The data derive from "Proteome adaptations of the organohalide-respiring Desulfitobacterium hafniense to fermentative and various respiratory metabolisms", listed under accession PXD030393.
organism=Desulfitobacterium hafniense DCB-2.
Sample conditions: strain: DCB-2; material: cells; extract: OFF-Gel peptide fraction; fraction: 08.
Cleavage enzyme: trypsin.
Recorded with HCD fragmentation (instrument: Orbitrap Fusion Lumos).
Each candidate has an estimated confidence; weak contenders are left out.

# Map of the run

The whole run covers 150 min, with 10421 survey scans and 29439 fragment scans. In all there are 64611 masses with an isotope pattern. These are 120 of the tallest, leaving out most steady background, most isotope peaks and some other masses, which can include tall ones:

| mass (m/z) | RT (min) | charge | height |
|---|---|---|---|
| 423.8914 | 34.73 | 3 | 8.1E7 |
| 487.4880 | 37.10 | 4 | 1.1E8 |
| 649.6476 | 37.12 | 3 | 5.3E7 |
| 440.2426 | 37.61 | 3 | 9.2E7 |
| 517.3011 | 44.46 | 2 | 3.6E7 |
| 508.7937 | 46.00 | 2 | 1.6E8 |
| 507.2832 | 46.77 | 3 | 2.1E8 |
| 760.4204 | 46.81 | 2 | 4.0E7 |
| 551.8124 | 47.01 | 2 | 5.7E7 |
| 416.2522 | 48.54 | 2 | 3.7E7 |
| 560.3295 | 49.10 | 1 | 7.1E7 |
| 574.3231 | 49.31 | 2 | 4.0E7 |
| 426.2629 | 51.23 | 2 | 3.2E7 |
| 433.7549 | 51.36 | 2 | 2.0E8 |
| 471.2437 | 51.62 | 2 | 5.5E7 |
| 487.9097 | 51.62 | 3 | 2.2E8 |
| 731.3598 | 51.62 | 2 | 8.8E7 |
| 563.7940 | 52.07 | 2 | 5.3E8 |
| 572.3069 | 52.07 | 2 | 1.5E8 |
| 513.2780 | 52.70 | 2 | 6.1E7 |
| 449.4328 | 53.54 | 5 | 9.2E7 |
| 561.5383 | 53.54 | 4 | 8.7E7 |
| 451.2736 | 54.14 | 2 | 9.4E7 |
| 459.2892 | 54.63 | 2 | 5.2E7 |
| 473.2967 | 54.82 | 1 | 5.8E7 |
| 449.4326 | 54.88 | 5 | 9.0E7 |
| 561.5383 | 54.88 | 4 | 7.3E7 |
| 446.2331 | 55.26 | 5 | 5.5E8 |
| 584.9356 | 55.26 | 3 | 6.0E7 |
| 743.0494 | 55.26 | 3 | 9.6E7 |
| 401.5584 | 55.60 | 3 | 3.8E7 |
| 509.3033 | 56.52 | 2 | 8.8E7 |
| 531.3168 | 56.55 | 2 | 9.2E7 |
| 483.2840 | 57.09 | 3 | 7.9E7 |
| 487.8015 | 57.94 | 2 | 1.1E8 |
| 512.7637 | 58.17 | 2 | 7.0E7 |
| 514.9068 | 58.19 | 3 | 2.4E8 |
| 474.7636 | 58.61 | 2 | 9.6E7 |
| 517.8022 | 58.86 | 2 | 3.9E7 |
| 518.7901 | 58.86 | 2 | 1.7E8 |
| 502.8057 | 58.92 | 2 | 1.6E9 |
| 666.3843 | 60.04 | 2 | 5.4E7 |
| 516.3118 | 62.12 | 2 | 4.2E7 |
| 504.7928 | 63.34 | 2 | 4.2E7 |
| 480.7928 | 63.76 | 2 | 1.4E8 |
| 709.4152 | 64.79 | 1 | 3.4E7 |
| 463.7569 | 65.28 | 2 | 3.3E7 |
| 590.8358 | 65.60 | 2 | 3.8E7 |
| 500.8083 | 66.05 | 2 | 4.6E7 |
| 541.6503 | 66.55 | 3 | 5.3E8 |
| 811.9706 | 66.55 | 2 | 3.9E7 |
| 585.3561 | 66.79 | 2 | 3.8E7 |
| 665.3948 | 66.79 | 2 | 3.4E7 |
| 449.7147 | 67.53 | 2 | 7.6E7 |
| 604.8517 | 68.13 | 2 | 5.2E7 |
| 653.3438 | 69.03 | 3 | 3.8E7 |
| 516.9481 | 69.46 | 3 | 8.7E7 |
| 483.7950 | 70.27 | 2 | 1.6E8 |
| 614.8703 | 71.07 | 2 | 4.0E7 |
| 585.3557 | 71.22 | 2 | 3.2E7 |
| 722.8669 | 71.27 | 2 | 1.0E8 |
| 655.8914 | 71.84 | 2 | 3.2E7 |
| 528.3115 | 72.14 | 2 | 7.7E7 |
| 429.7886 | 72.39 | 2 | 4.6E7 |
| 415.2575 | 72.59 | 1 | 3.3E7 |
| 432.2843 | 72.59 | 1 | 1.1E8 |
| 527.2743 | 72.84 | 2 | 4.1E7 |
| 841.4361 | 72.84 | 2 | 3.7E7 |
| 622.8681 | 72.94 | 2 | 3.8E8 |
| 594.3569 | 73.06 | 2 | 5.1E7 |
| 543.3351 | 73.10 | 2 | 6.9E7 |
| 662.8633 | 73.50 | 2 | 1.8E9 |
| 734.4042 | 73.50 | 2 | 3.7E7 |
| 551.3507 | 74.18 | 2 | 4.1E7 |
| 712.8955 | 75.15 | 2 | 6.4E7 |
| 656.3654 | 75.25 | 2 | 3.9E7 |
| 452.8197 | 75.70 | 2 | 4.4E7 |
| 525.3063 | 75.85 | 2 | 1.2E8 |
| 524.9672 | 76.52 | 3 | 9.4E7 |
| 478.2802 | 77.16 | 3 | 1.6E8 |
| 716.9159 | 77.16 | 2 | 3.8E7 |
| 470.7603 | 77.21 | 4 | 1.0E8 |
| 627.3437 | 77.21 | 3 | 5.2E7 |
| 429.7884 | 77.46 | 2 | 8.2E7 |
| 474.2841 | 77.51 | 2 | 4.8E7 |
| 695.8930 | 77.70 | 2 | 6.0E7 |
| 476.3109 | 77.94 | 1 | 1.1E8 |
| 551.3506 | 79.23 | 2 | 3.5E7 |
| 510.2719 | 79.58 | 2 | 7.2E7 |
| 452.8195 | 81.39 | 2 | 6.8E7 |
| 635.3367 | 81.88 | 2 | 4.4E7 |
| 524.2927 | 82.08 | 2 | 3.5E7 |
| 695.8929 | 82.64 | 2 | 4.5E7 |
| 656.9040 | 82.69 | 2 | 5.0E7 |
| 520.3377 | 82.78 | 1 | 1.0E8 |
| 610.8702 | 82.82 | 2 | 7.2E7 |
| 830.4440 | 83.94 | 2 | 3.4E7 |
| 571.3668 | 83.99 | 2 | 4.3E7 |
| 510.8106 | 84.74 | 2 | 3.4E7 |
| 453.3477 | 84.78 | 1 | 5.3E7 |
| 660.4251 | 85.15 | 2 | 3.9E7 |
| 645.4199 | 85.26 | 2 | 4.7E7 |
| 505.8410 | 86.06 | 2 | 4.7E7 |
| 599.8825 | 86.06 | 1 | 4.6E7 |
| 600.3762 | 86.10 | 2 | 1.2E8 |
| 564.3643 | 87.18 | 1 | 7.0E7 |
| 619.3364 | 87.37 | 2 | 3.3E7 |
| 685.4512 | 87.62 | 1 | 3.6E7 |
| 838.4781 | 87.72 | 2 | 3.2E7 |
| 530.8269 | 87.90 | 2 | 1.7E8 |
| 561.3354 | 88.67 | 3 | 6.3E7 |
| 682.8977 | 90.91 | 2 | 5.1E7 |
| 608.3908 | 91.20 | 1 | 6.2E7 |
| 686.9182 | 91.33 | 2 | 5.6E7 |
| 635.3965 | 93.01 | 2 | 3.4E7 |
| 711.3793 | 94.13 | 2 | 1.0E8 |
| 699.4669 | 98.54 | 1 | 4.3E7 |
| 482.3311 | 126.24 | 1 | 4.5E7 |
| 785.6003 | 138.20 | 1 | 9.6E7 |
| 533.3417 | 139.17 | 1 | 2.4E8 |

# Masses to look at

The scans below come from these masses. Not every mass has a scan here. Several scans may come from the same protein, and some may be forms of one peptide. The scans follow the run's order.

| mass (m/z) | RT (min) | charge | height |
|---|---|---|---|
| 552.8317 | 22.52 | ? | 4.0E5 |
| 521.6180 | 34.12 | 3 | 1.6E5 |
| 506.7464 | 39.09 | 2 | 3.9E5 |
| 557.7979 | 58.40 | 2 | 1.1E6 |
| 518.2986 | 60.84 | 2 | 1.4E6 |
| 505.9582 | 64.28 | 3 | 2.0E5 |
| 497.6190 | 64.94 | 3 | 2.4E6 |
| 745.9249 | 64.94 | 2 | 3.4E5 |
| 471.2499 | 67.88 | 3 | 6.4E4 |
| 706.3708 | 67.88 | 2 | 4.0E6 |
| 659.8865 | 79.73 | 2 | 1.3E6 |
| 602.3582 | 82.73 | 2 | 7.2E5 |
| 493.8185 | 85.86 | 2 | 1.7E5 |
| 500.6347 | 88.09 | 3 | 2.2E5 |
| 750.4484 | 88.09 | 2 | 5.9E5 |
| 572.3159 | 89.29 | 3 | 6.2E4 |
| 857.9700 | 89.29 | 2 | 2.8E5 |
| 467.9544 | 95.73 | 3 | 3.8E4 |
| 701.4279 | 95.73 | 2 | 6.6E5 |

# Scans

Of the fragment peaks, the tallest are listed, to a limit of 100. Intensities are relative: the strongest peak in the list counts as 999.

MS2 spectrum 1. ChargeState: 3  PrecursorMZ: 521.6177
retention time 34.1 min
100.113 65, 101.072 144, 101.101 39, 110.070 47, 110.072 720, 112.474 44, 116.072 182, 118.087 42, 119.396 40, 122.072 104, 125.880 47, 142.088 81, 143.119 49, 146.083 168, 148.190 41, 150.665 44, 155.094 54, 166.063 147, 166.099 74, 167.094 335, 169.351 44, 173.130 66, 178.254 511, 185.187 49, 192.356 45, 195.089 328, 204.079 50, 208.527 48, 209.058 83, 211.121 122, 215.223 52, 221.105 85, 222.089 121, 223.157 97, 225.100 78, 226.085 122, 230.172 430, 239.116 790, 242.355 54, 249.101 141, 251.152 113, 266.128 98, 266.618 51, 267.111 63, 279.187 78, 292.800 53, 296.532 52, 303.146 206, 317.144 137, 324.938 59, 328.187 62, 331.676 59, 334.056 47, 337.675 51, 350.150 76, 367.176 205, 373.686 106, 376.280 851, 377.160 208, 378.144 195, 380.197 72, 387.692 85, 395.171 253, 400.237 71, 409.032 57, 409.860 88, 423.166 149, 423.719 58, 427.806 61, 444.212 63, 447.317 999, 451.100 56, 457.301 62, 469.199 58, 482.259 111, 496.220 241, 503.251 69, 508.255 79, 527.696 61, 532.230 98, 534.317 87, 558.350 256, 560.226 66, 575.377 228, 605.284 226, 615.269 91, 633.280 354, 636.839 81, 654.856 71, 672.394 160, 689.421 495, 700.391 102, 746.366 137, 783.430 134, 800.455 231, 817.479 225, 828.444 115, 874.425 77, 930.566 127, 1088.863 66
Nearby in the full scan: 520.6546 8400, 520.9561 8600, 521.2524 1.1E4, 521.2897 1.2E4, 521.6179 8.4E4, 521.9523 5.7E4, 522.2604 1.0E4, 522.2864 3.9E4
Possible identities:
1. THQEHLQNQAK(tmt): secure
Explained peaks: 101.072 -> Q immonium, 110.072 -> H immonium, 211.121 -> a2, 221.105 -> b2-H2O, 223.157 -> int HL-CO, 230.172 -> tag ion, 239.116 -> b2, 249.101 -> int EH-H2O, 251.152 -> int HL, 266.128 -> int HQ, 267.111 -> int EH, 317.144 -> b5²⁺, 350.150 -> b3-NH3, 367.176 -> b3, 373.686 -> b6²⁺, 376.280 -> y1, 377.160 -> int HQE-H2O, 380.197 -> int EHL, 395.171 -> int HQE, 447.317 -> y2, 496.220 -> b4, 508.255 -> int QEHL, 532.230 -> int HQEH, 534.317 -> y7²⁺, 558.350 -> y3-NH3, 575.377 -> y3, 605.284 -> a5, 615.269 -> b5-H2O, 633.280 -> b5, 672.394 -> y4-NH3, 689.421 -> y4, 746.366 -> b6, 800.455 -> y5-NH3, 817.479 -> y5, 874.425 -> b7, 930.566 -> y6

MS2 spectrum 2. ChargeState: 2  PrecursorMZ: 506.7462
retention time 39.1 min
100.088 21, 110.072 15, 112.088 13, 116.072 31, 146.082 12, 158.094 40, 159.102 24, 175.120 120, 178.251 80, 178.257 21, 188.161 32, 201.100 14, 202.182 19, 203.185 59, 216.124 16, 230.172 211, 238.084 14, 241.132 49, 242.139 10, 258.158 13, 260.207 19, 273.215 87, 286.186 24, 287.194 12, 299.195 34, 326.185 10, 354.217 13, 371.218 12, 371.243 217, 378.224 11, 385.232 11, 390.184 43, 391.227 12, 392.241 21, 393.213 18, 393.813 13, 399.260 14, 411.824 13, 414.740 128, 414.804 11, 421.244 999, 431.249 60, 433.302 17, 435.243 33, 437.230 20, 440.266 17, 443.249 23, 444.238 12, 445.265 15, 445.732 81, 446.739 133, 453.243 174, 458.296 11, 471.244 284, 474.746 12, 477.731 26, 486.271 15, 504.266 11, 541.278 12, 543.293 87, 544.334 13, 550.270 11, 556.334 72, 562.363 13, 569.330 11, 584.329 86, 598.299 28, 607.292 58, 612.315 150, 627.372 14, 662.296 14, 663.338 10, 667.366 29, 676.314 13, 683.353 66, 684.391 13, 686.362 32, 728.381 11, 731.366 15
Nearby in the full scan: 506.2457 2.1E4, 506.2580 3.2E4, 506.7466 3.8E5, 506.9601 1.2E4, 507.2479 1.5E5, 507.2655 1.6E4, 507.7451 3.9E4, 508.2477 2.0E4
Possible identities: unknown

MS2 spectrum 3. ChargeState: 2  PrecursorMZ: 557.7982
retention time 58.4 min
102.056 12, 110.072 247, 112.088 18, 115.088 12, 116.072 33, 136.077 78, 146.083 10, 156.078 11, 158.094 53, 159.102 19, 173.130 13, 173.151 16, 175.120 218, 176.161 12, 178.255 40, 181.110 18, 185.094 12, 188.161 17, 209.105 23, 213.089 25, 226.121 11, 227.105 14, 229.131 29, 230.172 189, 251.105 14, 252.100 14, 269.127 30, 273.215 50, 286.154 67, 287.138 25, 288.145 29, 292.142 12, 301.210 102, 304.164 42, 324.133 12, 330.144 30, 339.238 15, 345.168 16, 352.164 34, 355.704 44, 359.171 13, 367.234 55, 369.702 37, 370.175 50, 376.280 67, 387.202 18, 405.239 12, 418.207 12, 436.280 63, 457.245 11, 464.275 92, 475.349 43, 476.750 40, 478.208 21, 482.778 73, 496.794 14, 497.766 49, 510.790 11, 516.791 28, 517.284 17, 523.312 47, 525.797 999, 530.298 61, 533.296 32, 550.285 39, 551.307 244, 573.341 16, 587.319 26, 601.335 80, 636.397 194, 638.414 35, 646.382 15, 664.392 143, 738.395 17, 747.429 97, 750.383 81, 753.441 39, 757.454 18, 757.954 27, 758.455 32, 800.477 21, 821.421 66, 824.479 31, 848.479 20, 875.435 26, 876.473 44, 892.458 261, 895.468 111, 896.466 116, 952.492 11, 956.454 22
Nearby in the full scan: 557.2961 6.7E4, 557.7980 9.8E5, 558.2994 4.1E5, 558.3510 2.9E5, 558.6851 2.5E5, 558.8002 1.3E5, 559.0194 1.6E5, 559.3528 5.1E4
Possible identities:
1. (tmt)-AYSIM(ox)ER: secure
Explained peaks: 102.056 -> E immonium, 112.088 -> R-NH3 immonium, 136.077 -> Y immonium, 158.094 -> y1-NH3, 175.120 -> y1, 230.172 -> tag ion, 273.215 -> a1, 286.154 -> y2-H2O, 287.138 -> y2-NH3, 301.210 -> b1, 304.164 -> y2, 387.202 -> y3-CH4SO, 436.280 -> a2, 464.275 -> b2, 523.312 -> a3, 525.797 -> p-CH4SO²⁺, 533.296 -> b3-H2O, 551.307 -> b3, 587.319 -> y5-CH4SO, 636.397 -> a4, 646.382 -> b4-H2O, 664.392 -> b4, 747.429 -> b5-CH4SO, 750.383 -> y6-CH4SO, 876.473 -> b6-CH4SO

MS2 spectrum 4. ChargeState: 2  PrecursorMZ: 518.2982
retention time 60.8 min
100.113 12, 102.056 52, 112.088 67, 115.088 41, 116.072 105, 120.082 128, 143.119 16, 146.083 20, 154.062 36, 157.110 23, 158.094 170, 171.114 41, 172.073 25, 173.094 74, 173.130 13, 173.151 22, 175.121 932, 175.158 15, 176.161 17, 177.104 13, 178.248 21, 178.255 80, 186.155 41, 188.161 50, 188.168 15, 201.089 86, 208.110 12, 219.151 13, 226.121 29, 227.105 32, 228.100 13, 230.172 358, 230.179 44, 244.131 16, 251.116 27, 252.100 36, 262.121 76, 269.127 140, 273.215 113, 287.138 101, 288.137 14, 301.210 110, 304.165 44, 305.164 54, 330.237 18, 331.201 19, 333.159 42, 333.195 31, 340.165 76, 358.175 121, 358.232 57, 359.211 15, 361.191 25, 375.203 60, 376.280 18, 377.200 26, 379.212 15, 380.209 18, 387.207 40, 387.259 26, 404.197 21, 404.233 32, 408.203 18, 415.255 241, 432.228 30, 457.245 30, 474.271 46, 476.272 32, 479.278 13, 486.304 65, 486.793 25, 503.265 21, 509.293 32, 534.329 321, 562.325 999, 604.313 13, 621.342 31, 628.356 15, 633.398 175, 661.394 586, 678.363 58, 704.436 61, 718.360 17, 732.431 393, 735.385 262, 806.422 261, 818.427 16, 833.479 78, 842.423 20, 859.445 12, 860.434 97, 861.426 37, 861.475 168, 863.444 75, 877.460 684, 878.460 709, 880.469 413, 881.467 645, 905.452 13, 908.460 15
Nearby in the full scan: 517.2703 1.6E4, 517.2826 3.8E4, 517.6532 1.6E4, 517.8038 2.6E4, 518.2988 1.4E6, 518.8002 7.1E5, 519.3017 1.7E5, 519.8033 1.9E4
Possible identities:
1. (tmt)-AGGFVAER: secure
Explained peaks: 102.056 -> E immonium, 112.088 -> R-NH3 immonium, 120.082 -> F immonium, 143.119 -> int VA-CO, 157.110 -> y1-H2O, 158.094 -> y1-NH3, 171.114 -> int VA, 173.094 -> int AE-CO, 175.121 -> y1, 201.089 -> int AE, 230.172 -> tag ion, 262.121 -> int GGF, 273.215 -> a1, 287.138 -> y2-NH3, 301.210 -> b1, 304.165 -> y2, 330.237 -> a2, 358.175 -> y3-NH3, 358.232 -> b2, 361.191 -> int GGFV, 375.203 -> y3, 387.259 -> a3, 415.255 -> b3, 457.245 -> y4-NH3, 474.271 -> y4, 509.293 -> p-H2O²⁺, 534.329 -> a4, 562.325 -> b4, 604.313 -> y5-NH3, 621.342 -> y5, 633.398 -> a5, 661.394 -> b5, 678.363 -> y6, 704.436 -> a6, 718.360 -> y7-NH3, 732.431 -> b6, 735.385 -> y7, 833.479 -> a7, 861.475 -> b7

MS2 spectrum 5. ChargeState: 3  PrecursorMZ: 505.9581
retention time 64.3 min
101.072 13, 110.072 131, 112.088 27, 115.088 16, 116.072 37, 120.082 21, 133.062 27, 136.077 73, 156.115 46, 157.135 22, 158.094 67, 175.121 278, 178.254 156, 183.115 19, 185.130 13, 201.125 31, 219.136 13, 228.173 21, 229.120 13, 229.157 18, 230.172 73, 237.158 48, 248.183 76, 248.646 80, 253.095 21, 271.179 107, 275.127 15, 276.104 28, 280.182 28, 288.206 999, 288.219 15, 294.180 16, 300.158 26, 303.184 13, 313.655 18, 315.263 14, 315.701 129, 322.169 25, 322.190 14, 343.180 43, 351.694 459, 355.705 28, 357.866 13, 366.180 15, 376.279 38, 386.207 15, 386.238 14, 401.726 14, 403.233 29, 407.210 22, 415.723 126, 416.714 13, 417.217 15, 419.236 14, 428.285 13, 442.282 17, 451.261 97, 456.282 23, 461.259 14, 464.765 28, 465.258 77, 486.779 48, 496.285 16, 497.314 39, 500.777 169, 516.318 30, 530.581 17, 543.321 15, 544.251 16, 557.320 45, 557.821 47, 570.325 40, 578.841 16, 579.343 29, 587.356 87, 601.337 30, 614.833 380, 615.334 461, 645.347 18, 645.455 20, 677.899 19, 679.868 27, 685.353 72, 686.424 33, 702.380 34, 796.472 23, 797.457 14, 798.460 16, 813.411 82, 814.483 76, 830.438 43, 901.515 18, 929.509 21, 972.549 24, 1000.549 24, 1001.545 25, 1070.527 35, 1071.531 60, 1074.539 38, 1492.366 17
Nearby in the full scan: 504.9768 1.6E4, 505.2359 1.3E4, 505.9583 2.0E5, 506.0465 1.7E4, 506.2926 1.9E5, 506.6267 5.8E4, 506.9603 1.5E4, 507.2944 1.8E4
Possible identities:
1. (tmt)-SRNDQVALDLR: secure
Explained peaks: 101.072 -> Q immonium, 112.088 -> R-NH3 immonium, 157.135 -> int AL-CO, 158.094 -> y1-NH3, 175.121 -> y1, 185.130 -> int AL, 201.125 -> int LD-CO, 229.120 -> int LD, 230.172 -> tag ion, 237.158 -> b2²⁺, 271.179 -> y2-NH3, 288.206 -> y2, 294.180 -> b3²⁺, 300.158 -> int ALD, 343.180 -> b4-NH3²⁺, 351.694 -> b4²⁺, 386.207 -> y3-NH3, 403.233 -> y3, 407.210 -> b5-NH3²⁺, 415.723 -> b5²⁺, 456.282 -> b2-NH3, 465.258 -> b6²⁺, 500.777 -> b7²⁺, 516.318 -> y4, 557.320 -> b8²⁺, 557.821 -> b8²⁺+i, 570.325 -> b3-NH3, 587.356 -> b3, 614.833 -> b9²⁺, 615.334 -> b9²⁺+i, 685.353 -> b4-NH3, 686.424 -> y6, 702.380 -> b4, 796.472 -> y7-H2O, 797.457 -> y7-NH3, 813.411 -> b5-NH3, 814.483 -> y7, 830.438 -> b5, 901.515 -> a6, 929.509 -> b6, 972.549 -> a7, 1000.549 -> b7, 1001.545 -> b7+i

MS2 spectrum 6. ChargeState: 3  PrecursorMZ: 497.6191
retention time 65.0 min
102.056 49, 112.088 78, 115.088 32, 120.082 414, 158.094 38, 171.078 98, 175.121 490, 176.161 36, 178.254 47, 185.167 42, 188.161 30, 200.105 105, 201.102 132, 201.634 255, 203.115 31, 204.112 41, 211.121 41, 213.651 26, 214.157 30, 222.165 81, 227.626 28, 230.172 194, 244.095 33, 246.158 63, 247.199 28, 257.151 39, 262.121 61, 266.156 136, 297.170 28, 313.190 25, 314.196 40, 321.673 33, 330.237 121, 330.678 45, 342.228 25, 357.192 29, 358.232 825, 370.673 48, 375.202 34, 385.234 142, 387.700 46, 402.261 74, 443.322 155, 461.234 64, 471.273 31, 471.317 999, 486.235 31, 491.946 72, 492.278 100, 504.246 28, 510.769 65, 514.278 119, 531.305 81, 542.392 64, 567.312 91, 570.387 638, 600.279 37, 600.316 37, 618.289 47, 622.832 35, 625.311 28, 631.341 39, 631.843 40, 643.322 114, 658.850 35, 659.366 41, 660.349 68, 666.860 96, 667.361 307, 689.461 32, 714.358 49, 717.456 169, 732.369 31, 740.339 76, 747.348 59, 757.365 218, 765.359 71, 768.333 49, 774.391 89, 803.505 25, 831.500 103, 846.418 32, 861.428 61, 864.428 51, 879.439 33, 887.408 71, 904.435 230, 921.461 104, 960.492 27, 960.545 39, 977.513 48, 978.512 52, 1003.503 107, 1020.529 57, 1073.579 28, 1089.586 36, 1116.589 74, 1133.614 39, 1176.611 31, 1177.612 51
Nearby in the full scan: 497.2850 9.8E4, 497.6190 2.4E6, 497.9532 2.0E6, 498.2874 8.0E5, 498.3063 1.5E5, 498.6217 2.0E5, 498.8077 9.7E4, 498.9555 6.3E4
Possible identities:
1. (tmt)-QIVFNEEARR: secure
Explained peaks: 102.056 -> E immonium, 112.088 -> R-NH3 immonium, 120.082 -> F immonium, 158.094 -> y1-NH3, 175.121 -> y1, 201.634 -> y3²⁺, 230.172 -> tag ion, 244.095 -> int NE, 257.151 -> y4-H2O²⁺, 262.121 -> int FN, 266.156 -> y4²⁺, 314.196 -> y2-NH3, 321.673 -> y5-H2O²⁺, 330.237 -> a1, 330.678 -> y5²⁺, 357.192 -> int EAR, 358.232 -> b1, 385.234 -> y3-NH3, 387.700 -> y6²⁺, 402.261 -> y3, 443.322 -> a2, 461.234 -> y7²⁺, 471.317 -> b2, 486.235 -> int EEAR, 491.946 -> p-NH3³⁺, 492.278 -> p-NH3³⁺+i, 510.769 -> y8²⁺, 514.278 -> y4-NH3, 531.305 -> y4, 542.392 -> a3, 567.312 -> y9²⁺, 570.387 -> b3, 643.322 -> y5-NH3, 660.349 -> y5, 689.461 -> a4, 717.456 -> b4, 757.365 -> y6-NH3, 774.391 -> y6, 803.505 -> a5, 831.500 -> b5, 904.435 -> y7-NH3, 921.461 -> y7, 960.545 -> b6, 1003.503 -> y8-NH3, 1020.529 -> y8, 1089.586 -> b7, 1116.589 -> y9-NH3, 1133.614 -> y9

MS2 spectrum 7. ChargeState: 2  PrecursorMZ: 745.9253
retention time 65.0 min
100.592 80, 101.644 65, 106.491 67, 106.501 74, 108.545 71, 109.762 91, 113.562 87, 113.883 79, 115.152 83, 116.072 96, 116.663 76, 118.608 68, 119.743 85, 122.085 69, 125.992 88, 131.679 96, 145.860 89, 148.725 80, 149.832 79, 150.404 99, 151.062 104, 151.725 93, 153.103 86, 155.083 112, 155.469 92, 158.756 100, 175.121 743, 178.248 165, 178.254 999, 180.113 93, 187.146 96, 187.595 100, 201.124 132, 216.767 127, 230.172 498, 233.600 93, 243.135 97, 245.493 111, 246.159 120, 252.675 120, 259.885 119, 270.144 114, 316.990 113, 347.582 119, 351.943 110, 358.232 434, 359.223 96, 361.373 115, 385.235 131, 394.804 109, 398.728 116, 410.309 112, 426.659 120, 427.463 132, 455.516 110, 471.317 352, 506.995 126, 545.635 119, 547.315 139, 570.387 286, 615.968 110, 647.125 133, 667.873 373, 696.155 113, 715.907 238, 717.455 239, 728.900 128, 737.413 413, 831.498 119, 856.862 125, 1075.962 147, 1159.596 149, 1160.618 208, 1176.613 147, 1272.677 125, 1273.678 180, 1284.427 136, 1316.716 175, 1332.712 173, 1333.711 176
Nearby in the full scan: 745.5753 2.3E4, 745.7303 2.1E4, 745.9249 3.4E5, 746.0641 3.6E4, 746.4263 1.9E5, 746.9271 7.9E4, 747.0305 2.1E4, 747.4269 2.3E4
Same neutral mass as scan 6, at another charge and at about the same time. Shared peaks include that scan's b1, b2, b3, b4, b5 and y1.
Possible identities:
1. (tmt)-QIVFNEEARR: secure
Explained peaks: 175.121 -> y1, 230.172 -> tag ion, 358.232 -> b1, 385.235 -> y3-NH3, 471.317 -> b2, 570.387 -> b3, 717.455 -> b4, 737.413 -> p-NH3²⁺, 831.498 -> b5, 1160.618 -> b8, 1316.716 -> b9

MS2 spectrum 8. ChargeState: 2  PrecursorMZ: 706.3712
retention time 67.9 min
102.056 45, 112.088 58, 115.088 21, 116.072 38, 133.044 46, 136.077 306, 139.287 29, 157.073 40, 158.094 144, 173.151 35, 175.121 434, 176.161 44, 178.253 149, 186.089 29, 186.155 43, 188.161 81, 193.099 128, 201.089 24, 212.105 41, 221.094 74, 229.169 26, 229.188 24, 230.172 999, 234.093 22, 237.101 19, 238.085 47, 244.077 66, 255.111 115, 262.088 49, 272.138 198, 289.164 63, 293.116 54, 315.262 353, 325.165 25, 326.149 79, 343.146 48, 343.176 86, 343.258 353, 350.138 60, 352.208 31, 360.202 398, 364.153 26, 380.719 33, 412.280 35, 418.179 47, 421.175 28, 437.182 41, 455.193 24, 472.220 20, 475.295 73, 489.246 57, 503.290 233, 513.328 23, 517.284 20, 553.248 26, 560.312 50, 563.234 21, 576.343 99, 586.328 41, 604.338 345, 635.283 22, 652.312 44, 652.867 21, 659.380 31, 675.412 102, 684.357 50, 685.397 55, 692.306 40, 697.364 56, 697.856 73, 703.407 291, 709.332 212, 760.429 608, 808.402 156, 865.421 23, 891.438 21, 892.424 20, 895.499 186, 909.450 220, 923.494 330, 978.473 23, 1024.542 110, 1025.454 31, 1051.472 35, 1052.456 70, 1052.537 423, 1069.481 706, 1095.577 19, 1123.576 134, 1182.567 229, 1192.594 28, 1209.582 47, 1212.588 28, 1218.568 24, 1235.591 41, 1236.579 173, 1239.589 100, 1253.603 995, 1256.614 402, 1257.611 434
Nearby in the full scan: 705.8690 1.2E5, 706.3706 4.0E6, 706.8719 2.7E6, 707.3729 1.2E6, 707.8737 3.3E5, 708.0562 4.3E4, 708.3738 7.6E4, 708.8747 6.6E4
Possible identities:
1. (tmt)-IC(cam)TVGYEANR: secure
Explained peaks: 102.056 -> E immonium, 112.088 -> R-NH3 immonium, 133.044 -> C(cam) immonium, 136.077 -> Y immonium, 158.094 -> y1-NH3, 175.121 -> y1, 186.089 -> int AN, 193.099 -> int GY-CO, 201.089 -> int EA, 221.094 -> int GY, 230.172 -> tag ion, 234.093 -> int C(cam)T-CO, 244.077 -> int C(cam)T-H2O, 262.088 -> int C(cam)T, 272.138 -> y2-NH3, 289.164 -> y2, 293.116 -> int YE, 315.262 -> a1, 343.176 -> y3-NH3, 343.258 -> b1, 350.138 -> int GYE, 360.202 -> y3, 364.153 -> int YEA, 418.179 -> int C(cam)TVG, 421.175 -> int GYEA, 472.220 -> y4-NH3, 475.295 -> a2, 489.246 -> y4, 503.290 -> b2, 576.343 -> a3, 586.328 -> b3-H2O, 604.338 -> b3, 635.283 -> y5-NH3, 652.312 -> y5, 675.412 -> a4, 685.397 -> b4-H2O, 692.306 -> y6-NH3, 697.364 -> p-H2O²⁺, 697.856 -> p-NH3²⁺, 703.407 -> b4, 709.332 -> y6, 760.429 -> b5, 808.402 -> y7, 891.438 -> y8-H2O, 892.424 -> y8-NH3, 895.499 -> a6, 909.450 -> y8, 923.494 -> b6, 1024.542 -> a7, 1051.472 -> y9-H2O, 1052.456 -> y9-NH3, 1052.537 -> b7, 1069.481 -> y9, 1095.577 -> a8, 1123.576 -> b8

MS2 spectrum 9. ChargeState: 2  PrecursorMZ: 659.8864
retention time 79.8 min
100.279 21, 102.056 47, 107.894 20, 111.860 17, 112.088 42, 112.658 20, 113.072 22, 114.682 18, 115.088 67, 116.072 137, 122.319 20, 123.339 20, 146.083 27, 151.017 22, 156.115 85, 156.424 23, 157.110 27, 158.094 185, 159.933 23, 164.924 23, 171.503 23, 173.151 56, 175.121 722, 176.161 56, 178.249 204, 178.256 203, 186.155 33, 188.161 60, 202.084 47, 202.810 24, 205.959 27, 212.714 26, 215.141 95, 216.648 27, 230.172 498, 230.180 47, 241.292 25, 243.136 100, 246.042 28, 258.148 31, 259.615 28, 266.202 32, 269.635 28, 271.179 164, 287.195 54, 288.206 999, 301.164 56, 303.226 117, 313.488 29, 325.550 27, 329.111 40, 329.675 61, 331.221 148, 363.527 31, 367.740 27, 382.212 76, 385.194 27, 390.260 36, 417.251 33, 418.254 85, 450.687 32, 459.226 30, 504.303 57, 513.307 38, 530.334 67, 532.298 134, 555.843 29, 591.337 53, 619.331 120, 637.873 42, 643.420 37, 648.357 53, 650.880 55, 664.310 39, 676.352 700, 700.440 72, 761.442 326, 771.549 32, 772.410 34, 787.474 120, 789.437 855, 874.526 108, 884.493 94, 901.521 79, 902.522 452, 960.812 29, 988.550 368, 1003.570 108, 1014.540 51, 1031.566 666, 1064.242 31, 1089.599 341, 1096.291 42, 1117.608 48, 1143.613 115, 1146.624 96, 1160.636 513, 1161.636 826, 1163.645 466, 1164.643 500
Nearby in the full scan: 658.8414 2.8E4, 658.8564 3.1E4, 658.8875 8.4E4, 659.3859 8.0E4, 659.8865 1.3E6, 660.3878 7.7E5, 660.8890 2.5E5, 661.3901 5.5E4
Possible identities:
1. (tmt)-TSNSGLLELR: secure
Explained peaks: 102.056 -> E immonium, 112.088 -> R-NH3 immonium, 157.110 -> y1-H2O, 158.094 -> y1-NH3, 175.121 -> y1, 202.084 -> int SN, 215.141 -> int LE-CO, 230.172 -> tag ion, 243.136 -> int LE, 258.148 -> int SGL, 271.179 -> y2-NH3, 288.206 -> y2, 303.226 -> a1, 331.221 -> b1, 390.260 -> a2, 417.251 -> y3, 418.254 -> b2, 504.303 -> a3, 513.307 -> y4-NH3, 530.334 -> y4, 532.298 -> b3, 591.337 -> a4, 619.331 -> b4, 643.420 -> y5, 648.357 -> a5, 650.880 -> p-H2O²⁺, 676.352 -> b5, 700.440 -> y6, 761.442 -> a6, 772.410 -> b6-NH3, 787.474 -> y7, 789.437 -> b6, 874.526 -> a7, 884.493 -> y8-NH3, 901.521 -> y8, 902.522 -> b7, 988.550 -> y9, 1003.570 -> a8, 1014.540 -> b8-NH3, 1031.566 -> b8

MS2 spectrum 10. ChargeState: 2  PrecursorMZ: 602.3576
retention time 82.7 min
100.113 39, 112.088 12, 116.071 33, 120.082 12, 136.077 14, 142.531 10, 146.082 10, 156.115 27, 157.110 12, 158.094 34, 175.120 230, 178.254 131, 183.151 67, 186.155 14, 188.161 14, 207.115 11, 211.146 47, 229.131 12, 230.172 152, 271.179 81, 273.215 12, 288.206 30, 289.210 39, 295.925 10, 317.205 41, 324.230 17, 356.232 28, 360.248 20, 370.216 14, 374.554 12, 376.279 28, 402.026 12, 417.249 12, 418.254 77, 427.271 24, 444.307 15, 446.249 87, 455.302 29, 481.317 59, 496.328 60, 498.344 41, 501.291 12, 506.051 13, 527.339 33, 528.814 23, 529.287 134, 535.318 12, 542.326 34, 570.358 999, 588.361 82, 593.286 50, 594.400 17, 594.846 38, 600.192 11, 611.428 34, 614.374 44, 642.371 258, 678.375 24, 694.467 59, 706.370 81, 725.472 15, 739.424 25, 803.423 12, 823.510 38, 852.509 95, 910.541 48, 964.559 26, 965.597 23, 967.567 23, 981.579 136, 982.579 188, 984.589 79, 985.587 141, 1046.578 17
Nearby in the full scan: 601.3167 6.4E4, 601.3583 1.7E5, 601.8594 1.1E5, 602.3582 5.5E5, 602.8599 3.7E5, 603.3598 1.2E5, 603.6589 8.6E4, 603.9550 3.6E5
Possible identities:
1. (tmt)-SEM(ox)IPILR: secure
Explained peaks: 112.088 -> R-NH3 immonium, 157.110 -> y1-H2O, 158.094 -> y1-NH3, 175.120 -> y1, 230.172 -> tag ion, 271.179 -> y2-NH3, 288.206 -> y2, 289.210 -> a1, 317.205 -> b1, 324.230 -> int IPI, 418.254 -> a2, 446.249 -> b2, 481.317 -> y4-NH3, 498.344 -> y4, 529.287 -> b3-CH4SO, 570.358 -> p-CH4SO²⁺, 593.286 -> b3, 594.400 -> y5-NH3, 611.428 -> y5, 642.371 -> b4-CH4SO, 678.375 -> a4, 694.467 -> y6-CH4SO, 706.370 -> b4, 739.424 -> b5-CH4SO, 803.423 -> b5, 823.510 -> y7-CH4SO, 852.509 -> b6-CH4SO, 965.597 -> b7-CH4SO

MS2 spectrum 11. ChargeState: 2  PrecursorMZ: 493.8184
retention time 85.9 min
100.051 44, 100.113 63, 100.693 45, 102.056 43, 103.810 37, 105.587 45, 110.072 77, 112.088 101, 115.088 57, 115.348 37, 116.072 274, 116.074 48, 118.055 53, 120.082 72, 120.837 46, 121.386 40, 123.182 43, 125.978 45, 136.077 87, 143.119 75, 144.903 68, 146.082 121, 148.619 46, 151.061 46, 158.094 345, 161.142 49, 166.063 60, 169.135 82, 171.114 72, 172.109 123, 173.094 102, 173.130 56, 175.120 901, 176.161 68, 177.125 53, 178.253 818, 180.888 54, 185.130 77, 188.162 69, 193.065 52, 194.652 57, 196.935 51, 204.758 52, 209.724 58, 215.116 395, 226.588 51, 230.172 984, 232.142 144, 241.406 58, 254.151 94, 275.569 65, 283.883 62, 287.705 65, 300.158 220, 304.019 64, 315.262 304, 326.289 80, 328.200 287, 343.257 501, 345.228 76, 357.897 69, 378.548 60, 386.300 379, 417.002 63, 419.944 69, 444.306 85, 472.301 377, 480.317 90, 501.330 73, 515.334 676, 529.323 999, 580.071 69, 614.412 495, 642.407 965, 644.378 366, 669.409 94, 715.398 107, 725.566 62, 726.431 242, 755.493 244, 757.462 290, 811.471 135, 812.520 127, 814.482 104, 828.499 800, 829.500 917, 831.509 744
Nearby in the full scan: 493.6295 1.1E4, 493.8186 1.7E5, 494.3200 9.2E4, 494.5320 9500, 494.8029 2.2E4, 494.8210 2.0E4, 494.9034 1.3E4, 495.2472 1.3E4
Possible identities:
1. (tmt)-IEGILGR: probable
Explained peaks: 102.056 -> E immonium, 112.088 -> R-NH3 immonium, 143.119 -> int GI-CO, 158.094 -> y1-NH3, 171.114 -> int GI, 175.120 -> y1, 215.116 -> y2-NH3, 230.172 -> tag ion, 232.142 -> y2, 300.158 -> int EGI, 315.262 -> a1, 328.200 -> y3-NH3, 343.257 -> b1, 345.228 -> y3, 444.306 -> a2, 472.301 -> b2, 501.330 -> a3, 515.334 -> y5, 529.323 -> b3, 614.412 -> a4, 642.407 -> b4, 644.378 -> y6, 755.493 -> b5, 812.520 -> b6

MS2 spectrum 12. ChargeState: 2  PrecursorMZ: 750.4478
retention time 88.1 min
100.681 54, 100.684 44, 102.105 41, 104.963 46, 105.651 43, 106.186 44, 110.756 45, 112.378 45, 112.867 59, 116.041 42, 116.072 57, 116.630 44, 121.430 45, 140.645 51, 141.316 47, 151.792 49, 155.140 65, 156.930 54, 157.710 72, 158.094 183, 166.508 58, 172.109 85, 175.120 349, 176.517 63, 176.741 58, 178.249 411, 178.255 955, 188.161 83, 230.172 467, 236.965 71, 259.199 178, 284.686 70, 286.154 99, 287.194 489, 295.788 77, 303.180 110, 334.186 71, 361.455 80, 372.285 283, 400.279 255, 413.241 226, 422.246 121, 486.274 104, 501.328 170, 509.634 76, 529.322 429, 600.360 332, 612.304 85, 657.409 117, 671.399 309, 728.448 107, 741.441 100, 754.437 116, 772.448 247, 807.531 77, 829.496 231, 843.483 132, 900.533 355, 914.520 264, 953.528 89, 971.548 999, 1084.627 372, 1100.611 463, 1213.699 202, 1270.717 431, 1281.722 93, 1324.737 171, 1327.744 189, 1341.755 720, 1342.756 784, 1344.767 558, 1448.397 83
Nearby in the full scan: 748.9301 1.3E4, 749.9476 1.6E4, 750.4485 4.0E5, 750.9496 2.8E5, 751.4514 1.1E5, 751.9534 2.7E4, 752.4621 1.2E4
Possible identities:
1. (tmt)-GIEAATAAGIIAGR: secure
Explained peaks: 158.094 -> y1-NH3, 175.120 -> y1, 230.172 -> tag ion, 259.199 -> a1, 286.154 -> y3-NH3, 287.194 -> b1, 303.180 -> y3, 372.285 -> a2, 400.279 -> b2, 501.328 -> a3, 529.322 -> b3, 600.360 -> b4, 657.409 -> y7, 671.399 -> b5, 728.448 -> y8, 741.441 -> p-H2O²⁺, 754.437 -> b6-H2O, 772.448 -> b6, 829.496 -> y9, 843.483 -> b7, 900.533 -> y10, 914.520 -> b8, 953.528 -> b9-H2O, 971.548 -> b9, 1084.627 -> b10, 1100.611 -> y12, 1213.699 -> y13

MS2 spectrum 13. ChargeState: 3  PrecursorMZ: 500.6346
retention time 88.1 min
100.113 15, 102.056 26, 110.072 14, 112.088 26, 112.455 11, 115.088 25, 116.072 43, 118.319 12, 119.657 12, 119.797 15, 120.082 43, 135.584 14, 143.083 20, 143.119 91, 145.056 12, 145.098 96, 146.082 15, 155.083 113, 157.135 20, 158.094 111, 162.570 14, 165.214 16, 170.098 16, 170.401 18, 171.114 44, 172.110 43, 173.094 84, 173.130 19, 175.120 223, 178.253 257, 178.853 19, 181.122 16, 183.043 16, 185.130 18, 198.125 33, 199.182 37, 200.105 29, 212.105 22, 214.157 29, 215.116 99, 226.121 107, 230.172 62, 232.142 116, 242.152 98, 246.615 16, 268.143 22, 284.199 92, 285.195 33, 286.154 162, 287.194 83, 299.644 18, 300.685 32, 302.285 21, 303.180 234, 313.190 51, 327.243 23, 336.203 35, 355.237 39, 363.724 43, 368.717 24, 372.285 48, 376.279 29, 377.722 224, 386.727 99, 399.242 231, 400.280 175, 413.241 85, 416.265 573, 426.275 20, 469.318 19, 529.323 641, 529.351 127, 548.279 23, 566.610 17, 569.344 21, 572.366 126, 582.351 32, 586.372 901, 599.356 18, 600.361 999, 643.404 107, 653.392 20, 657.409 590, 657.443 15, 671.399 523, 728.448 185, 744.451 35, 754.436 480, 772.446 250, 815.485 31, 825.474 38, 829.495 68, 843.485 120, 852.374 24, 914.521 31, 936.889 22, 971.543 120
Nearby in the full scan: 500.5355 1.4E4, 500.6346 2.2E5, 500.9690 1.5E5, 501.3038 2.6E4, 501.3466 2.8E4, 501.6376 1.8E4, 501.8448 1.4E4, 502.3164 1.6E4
Same neutral mass as scan 12, in a different charge state and at about the same time. Recurring here: that scan's b7, b8, b9, y1, y3, y7, y8 and y9.
Possible identities:
1. (tmt)-GIEAATAAGIIAGR: secure
Explained peaks: 102.056 -> E immonium, 112.088 -> R-NH3 immonium, 115.088 -> int AA-CO, 143.083 -> int AA, 143.119 -> int GI-CO, 145.098 -> int AT-CO, 155.083 -> int AT-H2O, 157.135 -> int IA-CO, 158.094 -> y1-NH3, 171.114 -> int GI, 173.094 -> int AT, 175.120 -> y1, 185.130 -> int IA, 200.105 -> int AAG, 215.116 -> y2-NH3, 230.172 -> tag ion, 232.142 -> y2, 242.152 -> int AGI, 284.199 -> int GII, 286.154 -> y3-NH3, 287.194 -> b1, 303.180 -> y3, 313.190 -> int AAGI, 355.237 -> int AGII, 372.285 -> a2, 399.242 -> y4-NH3, 400.280 -> b2, 416.265 -> y4, 529.323 -> b3, 529.351 -> y5, 569.344 -> y6-NH3, 572.366 -> a4, 582.351 -> b4-H2O, 586.372 -> y6, 600.361 -> b4, 643.404 -> a5, 653.392 -> b5-H2O, 657.409 -> y7, 671.399 -> b5, 728.448 -> y8, 744.451 -> a6, 754.436 -> b6-H2O, 772.446 -> b6, 815.485 -> a7, 825.474 -> b7-H2O, 829.495 -> y9, 843.485 -> b7, 914.521 -> b8, 971.543 -> b9

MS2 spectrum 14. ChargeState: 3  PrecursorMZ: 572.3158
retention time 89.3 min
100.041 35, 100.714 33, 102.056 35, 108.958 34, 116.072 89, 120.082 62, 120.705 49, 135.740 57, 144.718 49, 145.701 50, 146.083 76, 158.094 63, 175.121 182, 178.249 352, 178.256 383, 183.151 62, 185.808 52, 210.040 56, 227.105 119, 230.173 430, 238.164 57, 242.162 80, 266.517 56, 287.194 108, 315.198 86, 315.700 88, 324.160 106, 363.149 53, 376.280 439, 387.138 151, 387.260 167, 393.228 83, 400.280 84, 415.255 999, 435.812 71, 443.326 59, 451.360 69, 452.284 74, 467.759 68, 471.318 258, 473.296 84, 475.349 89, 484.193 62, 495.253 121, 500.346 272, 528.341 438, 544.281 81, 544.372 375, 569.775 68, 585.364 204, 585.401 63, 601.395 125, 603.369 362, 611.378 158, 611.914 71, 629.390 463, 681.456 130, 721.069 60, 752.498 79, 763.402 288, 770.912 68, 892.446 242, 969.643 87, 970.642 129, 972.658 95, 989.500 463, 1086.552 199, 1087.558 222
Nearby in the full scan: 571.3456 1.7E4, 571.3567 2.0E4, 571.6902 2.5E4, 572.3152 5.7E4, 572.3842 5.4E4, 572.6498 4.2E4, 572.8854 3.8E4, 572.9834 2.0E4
Possible identities:
1. (tmt)-GQITPPEC(cam)PLFAR: secure
Explained peaks: 102.056 -> E immonium, 120.082 -> F immonium, 158.094 -> y1-NH3, 175.121 -> y1, 227.105 -> int PE, 230.173 -> tag ion, 287.194 -> b1, 324.160 -> int PPE, 387.138 -> int PEC(cam), 387.260 -> a2, 393.228 -> y3, 415.255 -> b2, 484.193 -> int PPEC(cam), 495.253 -> y8²⁺, 500.346 -> a3, 528.341 -> b3, 601.395 -> a4, 603.369 -> y5, 611.378 -> b4-H2O, 629.390 -> b4, 763.402 -> y6, 892.446 -> y7, 989.500 -> y8, 1086.552 -> y9, 1087.558 -> y9+i

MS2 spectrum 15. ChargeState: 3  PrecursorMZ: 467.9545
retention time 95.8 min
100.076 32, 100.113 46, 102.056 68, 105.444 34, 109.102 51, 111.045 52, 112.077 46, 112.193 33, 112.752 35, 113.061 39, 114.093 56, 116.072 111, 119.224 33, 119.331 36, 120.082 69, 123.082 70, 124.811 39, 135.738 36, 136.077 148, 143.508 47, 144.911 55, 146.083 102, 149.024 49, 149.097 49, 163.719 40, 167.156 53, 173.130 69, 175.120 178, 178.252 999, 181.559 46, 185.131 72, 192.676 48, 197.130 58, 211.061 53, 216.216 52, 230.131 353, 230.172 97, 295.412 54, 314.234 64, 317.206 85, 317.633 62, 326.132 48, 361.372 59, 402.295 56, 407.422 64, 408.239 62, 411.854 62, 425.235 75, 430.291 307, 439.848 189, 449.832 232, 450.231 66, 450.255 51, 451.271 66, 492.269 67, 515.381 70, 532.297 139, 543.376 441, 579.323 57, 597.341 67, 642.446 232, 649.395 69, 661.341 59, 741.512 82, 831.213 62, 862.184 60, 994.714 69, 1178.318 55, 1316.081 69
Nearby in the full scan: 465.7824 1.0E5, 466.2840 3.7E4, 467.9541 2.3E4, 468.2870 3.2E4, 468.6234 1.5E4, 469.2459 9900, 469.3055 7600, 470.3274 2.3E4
Possible identities:
1. (tmt)-SLLVVEPM(ox)LR: secure
Explained peaks: 102.056 -> E immonium, 175.120 -> y1, 230.172 -> tag ion, 317.206 -> b1, 402.295 -> a2, 430.291 -> b2, 515.381 -> a3, 532.297 -> y4, 543.376 -> b3, 597.341 -> y5-CH4SO, 642.446 -> b4, 661.341 -> y5, 741.512 -> b5

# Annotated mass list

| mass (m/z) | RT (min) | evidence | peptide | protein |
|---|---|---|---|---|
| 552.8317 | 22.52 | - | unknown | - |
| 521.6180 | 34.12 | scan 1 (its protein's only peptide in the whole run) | THQEHLQNQAK(tmt) | mltG (rests on one peptide) |
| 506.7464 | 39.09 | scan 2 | unknown | - |
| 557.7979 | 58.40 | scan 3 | (tmt)-AYSIM(ox)ER | CO dehydrogenase/acetyl-CoA synthase delta subunit, TIM barrel (B8FX98) |
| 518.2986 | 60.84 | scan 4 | (tmt)-AGGFVAER | CoA-binding domain protein (B8G049) |
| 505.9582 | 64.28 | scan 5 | (tmt)-SRNDQVALDLR | argH |
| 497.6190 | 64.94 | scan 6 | (tmt)-QIVFNEEARR | groEL |
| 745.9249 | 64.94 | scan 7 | (tmt)-QIVFNEEARR | groEL |
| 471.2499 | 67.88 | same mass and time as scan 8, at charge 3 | (tmt)-IC(cam)TVGYEANR | CO dehydrogenase/acetyl-CoA synthase delta subunit, TIM barrel (B8FX98) |
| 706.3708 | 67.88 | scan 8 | (tmt)-IC(cam)TVGYEANR | CO dehydrogenase/acetyl-CoA synthase delta subunit, TIM barrel (B8FX98) |
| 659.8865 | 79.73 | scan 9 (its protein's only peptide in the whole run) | (tmt)-TSNSGLLELR | Aminotransferase (B8FTJ7) (rests on one peptide) |
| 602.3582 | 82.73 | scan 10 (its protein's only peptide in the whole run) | (tmt)-SEM(ox)IPILR | Transcriptional regulator (B8FVQ5) (rests on one peptide) |
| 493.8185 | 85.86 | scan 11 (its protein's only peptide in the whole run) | (tmt)-IEGILGR | Transcriptional regulator, CdaR (B8FTE4) (rests on one peptide) |
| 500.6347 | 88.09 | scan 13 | (tmt)-GIEAATAAGIIAGR | DSY1109 |
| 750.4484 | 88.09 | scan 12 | (tmt)-GIEAATAAGIIAGR | DSY1109 |
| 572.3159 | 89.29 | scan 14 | (tmt)-GQITPPEC(cam)PLFAR | Hydrogenase expression/formation protein HypD (B8FQW4) |
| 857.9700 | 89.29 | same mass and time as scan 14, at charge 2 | (tmt)-GQITPPEC(cam)PLFAR | Hydrogenase expression/formation protein HypD (B8FQW4) |
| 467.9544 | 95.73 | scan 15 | (tmt)-SLLVVEPM(ox)LR | argH |
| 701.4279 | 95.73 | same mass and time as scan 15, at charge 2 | (tmt)-SLLVVEPM(ox)LR | argH |

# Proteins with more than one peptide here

- Scans 3 and 8: 2 peptides of CO dehydrogenase/acetyl-CoA synthase delta subunit, TIM barrel (Dhaf_2793, B8FX98). These scans cover residues 227-233 and 250-259 of its 322 residues.
- Scans 5 and 15: 2 peptides of Argininosuccinate lyase (argH, B8FWX3). These scans cover residues 107-117 and 337-346 of its 461 residues.